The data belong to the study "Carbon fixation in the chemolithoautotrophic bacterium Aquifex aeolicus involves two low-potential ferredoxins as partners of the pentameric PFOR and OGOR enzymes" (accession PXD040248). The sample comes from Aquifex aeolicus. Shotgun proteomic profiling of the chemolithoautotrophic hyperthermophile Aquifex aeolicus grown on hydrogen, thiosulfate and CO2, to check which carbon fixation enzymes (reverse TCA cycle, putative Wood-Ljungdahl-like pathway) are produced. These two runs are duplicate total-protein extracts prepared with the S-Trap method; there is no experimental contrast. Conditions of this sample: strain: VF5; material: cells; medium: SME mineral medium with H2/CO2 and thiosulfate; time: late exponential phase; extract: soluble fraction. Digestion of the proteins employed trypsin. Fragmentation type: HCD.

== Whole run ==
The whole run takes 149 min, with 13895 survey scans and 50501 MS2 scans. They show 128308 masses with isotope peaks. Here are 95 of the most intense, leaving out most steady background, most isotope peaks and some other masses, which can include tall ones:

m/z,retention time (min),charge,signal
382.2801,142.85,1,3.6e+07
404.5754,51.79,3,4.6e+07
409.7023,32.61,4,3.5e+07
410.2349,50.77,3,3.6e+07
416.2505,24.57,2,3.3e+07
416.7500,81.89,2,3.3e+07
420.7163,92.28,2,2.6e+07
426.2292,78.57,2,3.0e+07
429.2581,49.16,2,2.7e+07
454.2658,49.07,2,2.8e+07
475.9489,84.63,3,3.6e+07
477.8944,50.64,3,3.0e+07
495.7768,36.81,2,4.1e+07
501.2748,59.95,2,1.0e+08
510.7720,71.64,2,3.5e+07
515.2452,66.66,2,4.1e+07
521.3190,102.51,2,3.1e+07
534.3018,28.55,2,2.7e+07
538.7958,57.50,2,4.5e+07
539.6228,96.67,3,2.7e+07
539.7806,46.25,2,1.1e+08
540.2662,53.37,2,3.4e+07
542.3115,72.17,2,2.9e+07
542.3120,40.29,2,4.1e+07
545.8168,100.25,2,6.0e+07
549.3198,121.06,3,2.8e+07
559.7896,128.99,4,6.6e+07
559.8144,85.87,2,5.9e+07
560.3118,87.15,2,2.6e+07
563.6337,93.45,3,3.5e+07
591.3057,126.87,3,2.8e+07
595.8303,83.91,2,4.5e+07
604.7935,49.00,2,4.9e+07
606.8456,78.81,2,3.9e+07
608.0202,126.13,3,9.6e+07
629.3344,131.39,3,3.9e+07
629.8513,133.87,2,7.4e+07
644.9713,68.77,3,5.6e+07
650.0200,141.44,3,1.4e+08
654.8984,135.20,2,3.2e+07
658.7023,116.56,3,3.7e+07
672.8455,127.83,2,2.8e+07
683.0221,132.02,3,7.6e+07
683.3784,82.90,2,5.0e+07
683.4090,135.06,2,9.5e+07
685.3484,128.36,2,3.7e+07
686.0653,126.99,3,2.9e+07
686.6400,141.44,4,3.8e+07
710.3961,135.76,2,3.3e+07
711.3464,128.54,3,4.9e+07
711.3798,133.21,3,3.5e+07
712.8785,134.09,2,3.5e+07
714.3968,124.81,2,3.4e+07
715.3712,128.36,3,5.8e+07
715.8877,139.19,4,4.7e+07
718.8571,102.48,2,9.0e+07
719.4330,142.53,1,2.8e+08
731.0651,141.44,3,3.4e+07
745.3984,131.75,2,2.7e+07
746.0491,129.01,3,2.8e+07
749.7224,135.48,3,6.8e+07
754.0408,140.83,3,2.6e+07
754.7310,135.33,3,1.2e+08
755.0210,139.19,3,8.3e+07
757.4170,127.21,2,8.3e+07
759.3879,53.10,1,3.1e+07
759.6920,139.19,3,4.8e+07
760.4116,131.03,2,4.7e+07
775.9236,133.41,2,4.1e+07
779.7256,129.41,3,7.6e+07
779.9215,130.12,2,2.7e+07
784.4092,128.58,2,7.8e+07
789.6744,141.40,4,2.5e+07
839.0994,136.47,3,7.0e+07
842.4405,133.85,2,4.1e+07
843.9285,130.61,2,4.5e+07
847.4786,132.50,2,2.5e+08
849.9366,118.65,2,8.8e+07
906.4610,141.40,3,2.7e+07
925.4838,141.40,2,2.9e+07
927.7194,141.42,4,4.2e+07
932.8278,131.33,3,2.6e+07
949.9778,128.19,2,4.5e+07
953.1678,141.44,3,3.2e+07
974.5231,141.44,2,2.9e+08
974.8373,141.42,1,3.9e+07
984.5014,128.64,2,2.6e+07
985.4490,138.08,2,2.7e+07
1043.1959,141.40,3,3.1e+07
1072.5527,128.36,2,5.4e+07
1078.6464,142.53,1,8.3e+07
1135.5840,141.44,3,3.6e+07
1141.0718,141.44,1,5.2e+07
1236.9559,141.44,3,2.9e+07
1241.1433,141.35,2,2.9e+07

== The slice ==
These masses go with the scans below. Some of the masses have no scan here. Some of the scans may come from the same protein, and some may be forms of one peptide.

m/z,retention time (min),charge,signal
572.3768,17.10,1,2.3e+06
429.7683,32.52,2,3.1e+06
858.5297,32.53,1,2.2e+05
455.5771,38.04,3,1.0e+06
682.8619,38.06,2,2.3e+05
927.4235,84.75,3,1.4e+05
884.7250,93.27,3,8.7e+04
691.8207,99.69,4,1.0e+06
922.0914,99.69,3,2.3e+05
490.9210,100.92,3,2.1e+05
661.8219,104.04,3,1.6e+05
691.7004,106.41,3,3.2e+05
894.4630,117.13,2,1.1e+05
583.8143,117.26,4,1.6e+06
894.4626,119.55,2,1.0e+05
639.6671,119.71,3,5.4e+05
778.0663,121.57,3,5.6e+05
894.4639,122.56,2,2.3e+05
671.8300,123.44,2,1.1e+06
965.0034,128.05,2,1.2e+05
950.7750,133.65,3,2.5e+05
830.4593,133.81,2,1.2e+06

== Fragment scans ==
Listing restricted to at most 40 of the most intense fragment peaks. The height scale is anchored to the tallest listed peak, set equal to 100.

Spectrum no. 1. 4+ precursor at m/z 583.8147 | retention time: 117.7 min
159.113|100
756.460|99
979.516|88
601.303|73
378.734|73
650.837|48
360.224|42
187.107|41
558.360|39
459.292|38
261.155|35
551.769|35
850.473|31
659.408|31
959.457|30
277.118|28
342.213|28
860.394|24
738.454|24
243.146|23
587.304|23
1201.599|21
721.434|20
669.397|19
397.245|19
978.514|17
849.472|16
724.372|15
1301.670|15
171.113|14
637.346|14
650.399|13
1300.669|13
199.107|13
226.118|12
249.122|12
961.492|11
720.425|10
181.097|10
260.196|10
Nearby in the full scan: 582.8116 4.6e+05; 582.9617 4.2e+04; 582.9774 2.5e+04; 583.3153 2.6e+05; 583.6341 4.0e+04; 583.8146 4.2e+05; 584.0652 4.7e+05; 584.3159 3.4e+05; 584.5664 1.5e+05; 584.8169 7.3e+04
Rank 1: unassigned

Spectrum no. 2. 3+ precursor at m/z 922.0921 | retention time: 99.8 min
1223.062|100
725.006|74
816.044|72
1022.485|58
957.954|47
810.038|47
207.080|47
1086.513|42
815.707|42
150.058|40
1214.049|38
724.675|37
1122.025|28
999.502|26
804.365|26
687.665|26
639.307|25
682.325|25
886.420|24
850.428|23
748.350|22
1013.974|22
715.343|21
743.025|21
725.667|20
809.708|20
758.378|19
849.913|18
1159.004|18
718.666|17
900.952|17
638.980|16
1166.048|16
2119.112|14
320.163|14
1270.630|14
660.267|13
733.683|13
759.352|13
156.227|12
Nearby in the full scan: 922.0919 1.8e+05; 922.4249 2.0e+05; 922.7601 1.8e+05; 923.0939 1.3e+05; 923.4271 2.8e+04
Rank 1: KLEEEEQIKEGHTFTDEQASDLGM
ID confidence: good, 90%
Protein: Succinyl-CoA ligase beta subunit (sucC1, O67330)
Assigned peaks:
ion	m/z
b21(2+)	1223.062
b17(2+)	1022.485
b16(2+)	957.954
y2	207.080
b18(2+)	1086.513
y1	150.058
b21-H2O(2+)	1214.049
b19(2+)	1122.025
b8	999.502
b7	886.420
b17-NH3(2+)	1013.974
b14(2+)	849.913
y3	320.163

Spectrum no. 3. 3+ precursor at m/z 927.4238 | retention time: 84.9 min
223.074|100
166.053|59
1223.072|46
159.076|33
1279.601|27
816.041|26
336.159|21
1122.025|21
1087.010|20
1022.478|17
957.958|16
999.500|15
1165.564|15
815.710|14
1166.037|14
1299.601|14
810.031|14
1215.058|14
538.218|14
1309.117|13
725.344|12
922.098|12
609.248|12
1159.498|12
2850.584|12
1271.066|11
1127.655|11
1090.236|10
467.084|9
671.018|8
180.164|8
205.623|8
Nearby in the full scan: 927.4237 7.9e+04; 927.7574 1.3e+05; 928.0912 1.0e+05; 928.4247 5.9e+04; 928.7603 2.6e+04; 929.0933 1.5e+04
Relative to scan 2, the neutral mass is about 16.00 Da heavier. The peaks in common include that scan's b8, b16(2+), b17(2+) and b19(2+). Shifted by that mass: scan 2's y1 to 166.053, y2 to 223.074, y3 to 336.159.
Rank 1: KLEEEEQIKEGHTFTDEQASDLGM(+15.99)
ID confidence: good, 90%
Protein: Succinyl-CoA ligase beta subunit (sucC1, O67330)
Assigned peaks:
ion	m/z
y2	223.074
y1	166.053
y2-CH4SO	159.076
b22(2+)	1279.601
y3	336.159
b19(2+)	1122.025
b17(2+)	1022.478
b16(2+)	957.958
b8	999.500
b23-NH3(2+)	1299.601
y5	538.218
y6	609.248

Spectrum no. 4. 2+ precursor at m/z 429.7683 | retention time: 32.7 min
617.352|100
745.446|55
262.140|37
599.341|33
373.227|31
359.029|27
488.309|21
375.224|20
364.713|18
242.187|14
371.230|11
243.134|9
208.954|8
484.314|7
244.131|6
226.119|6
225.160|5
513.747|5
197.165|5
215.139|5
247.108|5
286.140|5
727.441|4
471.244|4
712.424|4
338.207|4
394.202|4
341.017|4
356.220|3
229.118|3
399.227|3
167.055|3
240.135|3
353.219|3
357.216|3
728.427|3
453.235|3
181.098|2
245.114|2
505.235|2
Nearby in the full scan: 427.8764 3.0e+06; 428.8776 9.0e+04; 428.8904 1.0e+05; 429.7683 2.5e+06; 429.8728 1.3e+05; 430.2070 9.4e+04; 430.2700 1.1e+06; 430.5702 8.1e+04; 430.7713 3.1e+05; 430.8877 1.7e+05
Rank 1: LKELLDK
ID confidence: firm, 99%
Protein: Succinyl-CoA ligase beta subunit (sucC1, O67330)
Assigned peaks:
ion	m/z
y5	617.352
y6	745.446
y2	262.140
y5-H2O	599.341
y6(2+)	373.227
y4	488.309
y3	375.224
y6-NH3(2+)	364.713
b2	242.187
b3	371.230
internal EL	243.134
b4	484.314
y2-H2O	244.131
b2-NH3	225.160
internal EL-CO	215.139
y6-H2O	727.441
internal ELLD	471.244
b6	712.424
internal ELL-H2O	338.207
internal ELL	356.220
internal LD	229.118
b3-H2O	353.219
y3-H2O	357.216
y6-NH3	728.427
y2-NH3	245.114

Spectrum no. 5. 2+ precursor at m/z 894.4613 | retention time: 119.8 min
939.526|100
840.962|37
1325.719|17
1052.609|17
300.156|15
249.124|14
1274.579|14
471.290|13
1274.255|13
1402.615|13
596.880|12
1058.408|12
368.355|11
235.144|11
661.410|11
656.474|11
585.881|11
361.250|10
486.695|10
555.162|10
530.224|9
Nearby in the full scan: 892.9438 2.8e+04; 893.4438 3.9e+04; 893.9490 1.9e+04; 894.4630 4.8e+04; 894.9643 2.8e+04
Rank 1: GEIYDSALPLTE(+57.02)APVR
ID confidence: speculative, 35%
Not ruled out: something unlisted, fair, 65%
Protein: Succinyl-CoA ligase beta subunit (sucC1, O67330), if the peptide is right
Assigned peaks:
ion	m/z
y8	939.526
y12	1325.719
y9	1052.609
b3	300.156

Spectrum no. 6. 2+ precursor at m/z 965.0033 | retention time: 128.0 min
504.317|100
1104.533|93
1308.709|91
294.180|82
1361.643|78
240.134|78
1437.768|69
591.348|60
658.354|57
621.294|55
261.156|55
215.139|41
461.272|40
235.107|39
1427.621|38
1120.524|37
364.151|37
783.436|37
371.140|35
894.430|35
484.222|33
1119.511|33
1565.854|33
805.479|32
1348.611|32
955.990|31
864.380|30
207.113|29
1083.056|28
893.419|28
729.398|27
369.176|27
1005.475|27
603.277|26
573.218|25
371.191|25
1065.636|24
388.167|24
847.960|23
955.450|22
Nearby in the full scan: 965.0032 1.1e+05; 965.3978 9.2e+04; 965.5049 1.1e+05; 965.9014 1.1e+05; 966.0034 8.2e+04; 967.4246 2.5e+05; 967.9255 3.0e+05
Rank 1: YAEKEGADFITLSPIFK
ID confidence: firm, 99%
Protein: Putative thiamine-phosphate synthase 2 (thiE2, O67378)
Assigned peaks:
ion	m/z
y4	504.317
y12	1308.709
y2	294.180
y13	1437.768
y5	591.348
b5	621.294
internal IT	215.139
b2	235.107
b3	364.151
y14(2+)	783.436
y14	1565.854
y7	805.479
prec-H2O(2+)	955.990
b8	864.380
a2	207.113
b5-H2O	603.277
y9	1065.636
y15(2+)	847.960

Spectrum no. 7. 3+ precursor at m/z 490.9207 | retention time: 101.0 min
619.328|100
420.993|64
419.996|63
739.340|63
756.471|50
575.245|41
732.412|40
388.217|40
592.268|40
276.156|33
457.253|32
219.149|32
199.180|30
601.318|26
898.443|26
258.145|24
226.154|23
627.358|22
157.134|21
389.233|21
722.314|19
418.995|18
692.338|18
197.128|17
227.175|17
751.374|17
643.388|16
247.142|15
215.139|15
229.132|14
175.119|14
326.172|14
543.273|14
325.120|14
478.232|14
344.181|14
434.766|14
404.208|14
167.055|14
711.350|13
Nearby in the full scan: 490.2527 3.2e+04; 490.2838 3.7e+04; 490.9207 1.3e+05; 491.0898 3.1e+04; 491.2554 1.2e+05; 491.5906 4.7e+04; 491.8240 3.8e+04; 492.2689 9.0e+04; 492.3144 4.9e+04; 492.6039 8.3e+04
Rank 1: KYGENFLETLEK
ID confidence: firm, 99%
Protein: Putative thiamine-phosphate synthase 2 (thiE2, O67378)
Assigned peaks:
ion	m/z
y5	619.328
b6	739.340
b5-NH3	575.245
y6	732.412
b5	592.268
y2	276.156
y5-H2O	601.318
y2-H2O	258.145
y3	389.233
b6-NH3	722.314
internal LET-H2O	326.172
b4	478.232
internal LET	344.181

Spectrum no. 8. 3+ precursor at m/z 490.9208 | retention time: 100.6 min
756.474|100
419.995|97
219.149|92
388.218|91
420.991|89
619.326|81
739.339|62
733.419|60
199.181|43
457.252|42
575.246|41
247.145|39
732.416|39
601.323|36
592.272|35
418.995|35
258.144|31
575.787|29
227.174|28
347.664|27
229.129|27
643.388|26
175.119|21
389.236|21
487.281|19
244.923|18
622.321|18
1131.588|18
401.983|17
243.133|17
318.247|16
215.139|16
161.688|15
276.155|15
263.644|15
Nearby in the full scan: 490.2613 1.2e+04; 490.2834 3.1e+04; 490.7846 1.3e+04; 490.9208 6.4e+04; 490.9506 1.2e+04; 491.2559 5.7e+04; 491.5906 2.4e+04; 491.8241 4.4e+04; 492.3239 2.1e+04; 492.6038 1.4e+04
Same precursor as scan 7 and at about the same time. The peaks in common include that scan's b5, b6, y2, y3, y5 and y6.
Rank 1: KYGENFLETLEK
ID confidence: good, 90%
Protein: Putative thiamine-phosphate synthase 2 (thiE2, O67378)
Assigned peaks:
ion	m/z
y5	619.326
b6	739.339
b5-NH3	575.246
y6	732.416
y5-H2O	601.323
b5	592.272
y2-H2O	258.144
y3	389.236
y2	276.155

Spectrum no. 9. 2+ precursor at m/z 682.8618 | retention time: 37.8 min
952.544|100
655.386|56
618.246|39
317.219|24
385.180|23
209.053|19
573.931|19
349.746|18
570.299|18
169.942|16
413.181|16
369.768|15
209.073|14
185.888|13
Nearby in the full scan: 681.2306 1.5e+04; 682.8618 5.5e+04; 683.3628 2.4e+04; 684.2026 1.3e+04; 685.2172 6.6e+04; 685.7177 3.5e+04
Rank 1: TSSHPEAQPIGLK
ID confidence: tentative, 60%
Not ruled out: something unlisted, tentative, 40%
Protein: Putative thiamine-phosphate synthase 2 (thiE2, O67378), if the peptide is right
Assigned peaks:
ion	m/z
y9	952.544
y3	317.219
a4	385.180
b4	413.181

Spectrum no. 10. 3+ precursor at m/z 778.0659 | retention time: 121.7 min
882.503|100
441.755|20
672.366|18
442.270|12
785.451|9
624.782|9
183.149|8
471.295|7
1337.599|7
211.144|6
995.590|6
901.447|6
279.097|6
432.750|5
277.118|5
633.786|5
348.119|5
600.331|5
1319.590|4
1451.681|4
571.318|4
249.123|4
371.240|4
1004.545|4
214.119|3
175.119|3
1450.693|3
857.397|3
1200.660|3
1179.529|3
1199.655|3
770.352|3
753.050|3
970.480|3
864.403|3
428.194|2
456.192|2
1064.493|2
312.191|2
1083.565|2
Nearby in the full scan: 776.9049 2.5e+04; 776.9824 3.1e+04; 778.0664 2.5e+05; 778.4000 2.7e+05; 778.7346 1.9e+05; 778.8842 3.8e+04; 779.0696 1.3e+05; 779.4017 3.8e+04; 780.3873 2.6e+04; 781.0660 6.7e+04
Rank 1: E(+14.02)C(+57.02)GIKGEIYDSALPLTEAPVR
ID confidence: fair, 80%
Not ruled out: EC(+57.02)GIKGE(+14.02)IYDSALPLTEAPVR, speculative, 5%; something unlisted, speculative, 15%
Same sequence; the site is what is uncertain.
Protein: Succinyl-CoA ligase beta subunit (sucC1, O67330)
Assigned peaks, taking the likeliest candidate:
ion	m/z
y8	882.503
y8(2+)	441.755
y6	672.366
y4	442.270
y7	785.451
b11-H2O(2+)	624.782
internal LP-CO	183.149
b12	1337.599
internal LP	211.144
y9	995.590
b8	901.447
internal YD	279.097
y8-H2O(2+)	432.750
b11(2+)	633.786
b12-H2O	1319.590
y5	571.318
y3	371.240
y1	175.119
b13	1450.693
b10	1179.529
b7-H2O	770.352
b4-H2O	456.192
b9	1064.493
internal PLT	312.191

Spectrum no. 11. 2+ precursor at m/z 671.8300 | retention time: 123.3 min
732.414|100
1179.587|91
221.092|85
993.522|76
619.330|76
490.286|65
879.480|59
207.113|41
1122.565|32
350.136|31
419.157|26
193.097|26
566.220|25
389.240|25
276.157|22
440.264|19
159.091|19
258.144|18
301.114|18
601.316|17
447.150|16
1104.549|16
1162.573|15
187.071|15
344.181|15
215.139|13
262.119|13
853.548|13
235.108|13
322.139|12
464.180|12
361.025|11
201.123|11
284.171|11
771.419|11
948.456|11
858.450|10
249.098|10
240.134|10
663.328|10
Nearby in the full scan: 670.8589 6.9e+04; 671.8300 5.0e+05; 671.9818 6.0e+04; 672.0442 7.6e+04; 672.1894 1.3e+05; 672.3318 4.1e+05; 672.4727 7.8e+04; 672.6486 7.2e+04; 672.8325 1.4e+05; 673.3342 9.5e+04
Compared with scan 7, the neutral mass is about 128.09 Da lighter. Shared peaks include scan 7's y2, y3, y5 and y6. Shifted by that mass: scan 7's b4 to 350.136 (b3 here), b5 to 464.180 (b4 here).
Rank 1: YGENFLETLEK
ID confidence: firm, 99%
Protein: Putative thiamine-phosphate synthase 2 (thiE2, O67378)
Assigned peaks:
ion	m/z
y6	732.414
y10	1179.587
b2	221.092
y8	993.522
y5	619.330
y4	490.286
y7	879.480
y9	1122.565
b3	350.136
a2	193.097
y3	389.240
y2	276.157
y2-H2O	258.144
internal GEN	301.114
y5-H2O	601.316
b4-NH3	447.150
y9-H2O	1104.549
y10-NH3	1162.573
internal GE	187.071
internal LET	344.181
internal TL	215.139
internal NF	262.119
a3	322.139
b4	464.180

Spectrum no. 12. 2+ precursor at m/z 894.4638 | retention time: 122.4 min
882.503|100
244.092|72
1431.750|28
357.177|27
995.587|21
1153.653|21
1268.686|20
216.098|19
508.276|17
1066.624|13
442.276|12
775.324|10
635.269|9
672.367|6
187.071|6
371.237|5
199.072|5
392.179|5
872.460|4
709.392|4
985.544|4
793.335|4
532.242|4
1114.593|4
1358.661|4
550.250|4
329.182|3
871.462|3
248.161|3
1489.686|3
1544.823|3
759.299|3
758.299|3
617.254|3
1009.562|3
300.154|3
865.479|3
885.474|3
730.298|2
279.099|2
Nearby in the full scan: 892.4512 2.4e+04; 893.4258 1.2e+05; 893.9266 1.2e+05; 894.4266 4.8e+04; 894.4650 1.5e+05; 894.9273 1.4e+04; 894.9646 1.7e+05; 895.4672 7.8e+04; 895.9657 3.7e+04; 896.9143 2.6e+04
Rank 1: (+57.02)-GEIYDSALPLTEAPVR
ID confidence: tentative, 60%
Not ruled out: GE(+57.02)IYDSALPLTEAPVR, speculative, 15%; something unlisted, speculative, 25%
Same sequence; the site is what is uncertain.
Protein: Succinyl-CoA ligase beta subunit (sucC1, O67330), if the peptide is right
Assigned peaks, taking the likeliest candidate:
ion	m/z
y8	882.503
b2	244.092
y13	1431.750
b3	357.177
y9	995.587
y11	1153.653
y12	1268.686
a2	216.098
y10	1066.624
y4	442.276
b7-H2O	775.324
b5	635.269
y6	672.367
y3	371.237
internal IYD	392.179
b7	793.335
a3	329.182
y14	1544.823
b5-H2O	617.254
y8-NH3	865.479
internal YD	279.099

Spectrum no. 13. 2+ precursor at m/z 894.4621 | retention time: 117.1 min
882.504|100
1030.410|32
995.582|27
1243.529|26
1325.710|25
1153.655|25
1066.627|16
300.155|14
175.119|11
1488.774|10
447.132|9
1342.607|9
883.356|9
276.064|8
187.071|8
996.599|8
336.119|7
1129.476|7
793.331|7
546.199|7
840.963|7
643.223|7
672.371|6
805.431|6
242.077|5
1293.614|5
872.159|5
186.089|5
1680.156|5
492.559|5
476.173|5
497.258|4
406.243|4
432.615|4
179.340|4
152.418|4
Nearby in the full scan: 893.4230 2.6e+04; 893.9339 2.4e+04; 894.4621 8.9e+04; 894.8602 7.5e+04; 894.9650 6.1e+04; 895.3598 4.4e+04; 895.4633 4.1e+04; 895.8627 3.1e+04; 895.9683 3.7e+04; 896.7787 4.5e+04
Rank 1: GEIYD(+57.02)SALPLTEAPVR
ID confidence: good, 90%
Protein: Succinyl-CoA ligase beta subunit (sucC1, O67330)
Assigned peaks:
ion	m/z
y8	882.504
y9	995.582
y12	1325.710
y11	1153.655
y10	1066.627
b3	300.155
y1	175.119
y13	1488.774
b2	187.071
internal YD(+57.02)	336.119
b7	793.331
y6	672.371

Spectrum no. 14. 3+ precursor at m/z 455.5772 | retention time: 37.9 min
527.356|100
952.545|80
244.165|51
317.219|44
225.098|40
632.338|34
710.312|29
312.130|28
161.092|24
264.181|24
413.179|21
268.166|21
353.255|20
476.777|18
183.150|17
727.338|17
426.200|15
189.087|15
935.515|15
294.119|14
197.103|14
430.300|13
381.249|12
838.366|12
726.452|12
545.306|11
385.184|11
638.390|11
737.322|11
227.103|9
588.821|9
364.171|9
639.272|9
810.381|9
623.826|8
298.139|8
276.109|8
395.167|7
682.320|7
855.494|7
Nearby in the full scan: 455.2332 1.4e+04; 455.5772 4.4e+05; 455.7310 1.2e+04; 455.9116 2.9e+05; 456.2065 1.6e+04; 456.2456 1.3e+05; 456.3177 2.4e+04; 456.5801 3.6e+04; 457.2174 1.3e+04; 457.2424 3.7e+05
Rank 1: TSSHPEAQPIGLK
ID confidence: firm, 99%
Protein: Putative thiamine-phosphate synthase 2 (thiE2, O67378)
Assigned peaks:
ion	m/z
y5	527.356
y9	952.545
y3	317.219
internal SH	225.098
y12(2+)	632.338
b7	710.312
internal SSH	312.130
a2	161.092
y5(2+)	264.181
b4	413.179
internal PIG	268.166
y9(2+)	476.777
internal PEAQ	426.200
b2	189.087
y9-NH3	935.515
internal SSH-H2O	294.119
internal SH-CO	197.103
y4	430.300
internal PIGL	381.249
b8	838.366
y7	726.452
y10(2+)	545.306
a4	385.184
y6-NH3	638.390
internal PE	227.103
y11(2+)	588.821
b6	639.272
y12-NH3(2+)	623.826
internal PEA	298.139
b4-H2O	395.167
a7	682.320
y8	855.494

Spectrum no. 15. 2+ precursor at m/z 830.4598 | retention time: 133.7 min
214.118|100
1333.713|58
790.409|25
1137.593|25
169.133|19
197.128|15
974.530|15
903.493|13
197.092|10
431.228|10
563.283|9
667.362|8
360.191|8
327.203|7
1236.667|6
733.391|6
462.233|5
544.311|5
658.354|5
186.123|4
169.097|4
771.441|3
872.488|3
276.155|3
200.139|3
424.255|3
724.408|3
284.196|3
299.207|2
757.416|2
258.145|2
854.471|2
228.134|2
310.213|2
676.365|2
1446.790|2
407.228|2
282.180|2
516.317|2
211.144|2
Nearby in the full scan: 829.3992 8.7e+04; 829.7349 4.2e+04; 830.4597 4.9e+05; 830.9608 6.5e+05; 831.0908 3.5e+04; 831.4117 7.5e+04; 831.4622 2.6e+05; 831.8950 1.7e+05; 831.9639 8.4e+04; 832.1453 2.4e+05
Rank 1: VNIPVYALGGITWEK
ID confidence: firm, 99%
Protein: Putative thiamine-phosphate synthase 2 (thiE2, O67378)
Assigned peaks:
ion	m/z
b2	214.118
y12	1333.713
y7	790.409
y10	1137.593
internal PV-CO	169.133
internal PV	197.128
y9	974.530
y8	903.493
b2-NH3	197.092
internal PVYA	431.228
y4	563.283
y12(2+)	667.362
internal PVY	360.191
b3	327.203
y11	1236.667
y6	733.391
y3	462.233
internal PVYAL	544.311
y5-H2O	658.354
a2	186.123
y2	276.155
internal NI-CO	200.139
b4	424.255
a3	299.207
y2-H2O	258.145
internal NI	228.134
internal IPV	310.213
y5	676.365
y13	1446.790
b4-NH3	407.228
internal IP	211.144

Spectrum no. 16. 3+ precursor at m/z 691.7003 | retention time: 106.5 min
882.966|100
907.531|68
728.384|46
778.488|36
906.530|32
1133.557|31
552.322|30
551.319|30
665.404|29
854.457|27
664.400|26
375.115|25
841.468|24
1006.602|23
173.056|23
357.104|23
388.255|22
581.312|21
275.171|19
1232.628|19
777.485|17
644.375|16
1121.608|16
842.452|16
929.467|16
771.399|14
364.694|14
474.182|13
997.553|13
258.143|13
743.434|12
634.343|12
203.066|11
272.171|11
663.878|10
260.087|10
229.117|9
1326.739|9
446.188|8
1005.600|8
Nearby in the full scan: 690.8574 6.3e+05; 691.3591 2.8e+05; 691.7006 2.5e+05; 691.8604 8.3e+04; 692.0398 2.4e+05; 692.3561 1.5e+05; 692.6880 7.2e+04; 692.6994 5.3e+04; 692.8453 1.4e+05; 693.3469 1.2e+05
Rank 1: RVNPNFIVGFSAHSLESAK
ID confidence: firm, 99%
Protein: Putative thiamine-phosphate synthase 2 (thiE2, O67378)
Assigned peaks:
ion	m/z
b6	728.384
y11	1133.557
b7	841.468
b5	581.312
y12	1232.628
y9	929.467
y7	771.399
b6(2+)	364.694
b9	997.553
y6	634.343
Probable second peptide in the scan: GDSDVEILYLQK/2 at m/z 690.36, with b2 173.056, b3 260.087, y2 275.171, b4 375.115, y3 388.255, b5 474.182, y4 551.319, y5 664.400, y6 777.485, y7 906.530, y8 1005.600

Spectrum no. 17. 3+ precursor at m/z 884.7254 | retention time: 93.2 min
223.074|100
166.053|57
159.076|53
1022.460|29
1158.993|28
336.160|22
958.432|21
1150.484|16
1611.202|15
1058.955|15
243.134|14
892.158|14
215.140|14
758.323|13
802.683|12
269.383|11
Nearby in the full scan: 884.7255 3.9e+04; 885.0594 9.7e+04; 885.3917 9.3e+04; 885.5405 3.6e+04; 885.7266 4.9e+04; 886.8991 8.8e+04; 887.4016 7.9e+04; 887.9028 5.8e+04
Compared with scan 3, the neutral mass is about 128.10 Da lighter. Recurring here: scan 3's y1, y2 and y3. Shifted by that mass, divided by the ion's charge: scan 3's b17(2+) to 958.432 (b16(2+) here).
Rank 1: LEEEEQIKEGHTFTDEQASDLGM(+15.99)
ID confidence: good, 90%
Protein: Succinyl-CoA ligase beta subunit (sucC1, O67330)
Assigned peaks:
ion	m/z
y2	223.074
y1	166.053
y2-CH4SO	159.076
b17(2+)	1022.460
y3	336.160
b16(2+)	958.432
b20-NH3(2+)	1150.484
b2	243.134
a2	215.140
b6	758.323

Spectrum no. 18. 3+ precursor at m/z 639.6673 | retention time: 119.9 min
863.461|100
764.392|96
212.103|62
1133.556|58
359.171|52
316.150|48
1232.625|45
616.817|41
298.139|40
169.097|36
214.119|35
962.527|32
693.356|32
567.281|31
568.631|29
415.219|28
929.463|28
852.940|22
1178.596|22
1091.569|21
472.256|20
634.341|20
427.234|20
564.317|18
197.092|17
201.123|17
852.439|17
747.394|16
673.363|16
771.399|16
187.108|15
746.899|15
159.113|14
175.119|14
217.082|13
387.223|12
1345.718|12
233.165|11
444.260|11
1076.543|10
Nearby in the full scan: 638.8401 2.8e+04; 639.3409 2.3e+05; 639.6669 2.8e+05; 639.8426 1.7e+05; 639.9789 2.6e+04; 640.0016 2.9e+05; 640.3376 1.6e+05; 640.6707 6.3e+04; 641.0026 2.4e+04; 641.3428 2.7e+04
Relative to scan 16, this peptide measures about 156.10 Da lighter. Recurring here: that scan's y6, y7, y9, y11 and y12.
Rank 1: VNPNFIVGFSAHSLESAK
ID confidence: firm, 99%
Protein: Putative thiamine-phosphate synthase 2 (thiE2, O67378)
Assigned peaks:
ion	m/z
y11	1133.556
internal PNF	359.171
y12	1232.625
y12(2+)	616.817
b2	214.119
y11(2+)	567.281
y16(3+)	568.631
y9	929.463
y16(2+) 13C	852.940
internal PNFI	472.256
y6	634.341
b2-NH3	197.092
y2-NH3	201.123
y16(2+)	852.439
y13(2+)	673.363
y7	771.399
y14(2+)	746.899
y13	1345.718
y10	1076.543
Probable second peptide in the scan: VSEVVAEIFER/2 at m/z 639.34, with y1 175.119, b2 187.108, b3 316.150, b4 415.219, y4 564.317, y5 693.356, y6 764.392, y7 863.461, y8 962.527, y9 1091.569

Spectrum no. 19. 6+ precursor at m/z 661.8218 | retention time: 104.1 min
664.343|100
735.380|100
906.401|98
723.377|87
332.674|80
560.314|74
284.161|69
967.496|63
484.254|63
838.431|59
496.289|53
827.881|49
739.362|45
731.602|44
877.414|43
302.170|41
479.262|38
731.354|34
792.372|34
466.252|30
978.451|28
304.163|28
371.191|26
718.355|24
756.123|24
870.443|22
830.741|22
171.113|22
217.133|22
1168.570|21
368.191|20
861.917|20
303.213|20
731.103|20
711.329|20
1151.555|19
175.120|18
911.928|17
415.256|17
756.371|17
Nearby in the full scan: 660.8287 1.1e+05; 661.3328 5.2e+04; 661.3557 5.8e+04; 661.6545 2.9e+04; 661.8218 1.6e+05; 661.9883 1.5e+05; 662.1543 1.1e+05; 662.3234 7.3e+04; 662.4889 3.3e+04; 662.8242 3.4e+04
Rank 1: none found

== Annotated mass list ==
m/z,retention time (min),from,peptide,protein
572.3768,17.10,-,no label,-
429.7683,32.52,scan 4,LKELLDK,sucC1
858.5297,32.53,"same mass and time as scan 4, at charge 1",LKELLDK,sucC1
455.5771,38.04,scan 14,TSSHPEAQPIGLK,thiE2
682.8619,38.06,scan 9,TSSHPEAQPIGLK (uncertain),"thiE2, if the peptide is right"
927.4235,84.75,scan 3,KLEEEEQIKEGHTFTDEQASDLGM(+15.99),sucC1
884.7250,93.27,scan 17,LEEEEQIKEGHTFTDEQASDLGM(+15.99),sucC1
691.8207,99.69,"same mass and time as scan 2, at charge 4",KLEEEEQIKEGHTFTDEQASDLGM,sucC1
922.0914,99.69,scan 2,KLEEEEQIKEGHTFTDEQASDLGM,sucC1
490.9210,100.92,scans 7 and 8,KYGENFLETLEK,thiE2
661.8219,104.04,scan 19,no label,-
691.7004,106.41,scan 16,RVNPNFIVGFSAHSLESAK,thiE2
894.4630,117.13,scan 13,GEIYD(+57.02)SALPLTEAPVR,sucC1
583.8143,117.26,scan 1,no label,-
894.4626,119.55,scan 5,GEIYDSALPLTE(+57.02)APVR (only a guess),"sucC1, if the peptide is right"
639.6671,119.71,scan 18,VNPNFIVGFSAHSLESAK,thiE2
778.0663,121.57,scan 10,E(+14.02)C(+57.02)GIKGEIYDSALPLTEAPVR (site uncertain),sucC1
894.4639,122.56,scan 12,(+57.02)-GEIYDSALPLTEAPVR (uncertain),"sucC1, if the peptide is right"
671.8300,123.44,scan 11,YGENFLETLEK,thiE2
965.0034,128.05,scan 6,YAEKEGADFITLSPIFK,thiE2
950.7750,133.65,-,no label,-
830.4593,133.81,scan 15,VNIPVYALGGITWEK,thiE2

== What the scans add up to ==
- Scans 2, 3, 4, 10, 13 and 17: 5 peptides of Succinyl-CoA ligase beta subunit (sucC1, O67330). These scans cover residues 381-408 and 413-436 of its 436 residues. Scans 5 and 12 may belong here too.
- Scans 6, 7, 8, 11, 14, 15, 16 and 18: 7 peptides of Putative thiamine-phosphate synthase 2 (thiE2, O67378). These scans cover residues 14-25, 95-143 and 152-166 of its 186 residues. Scan 9 may belong here too.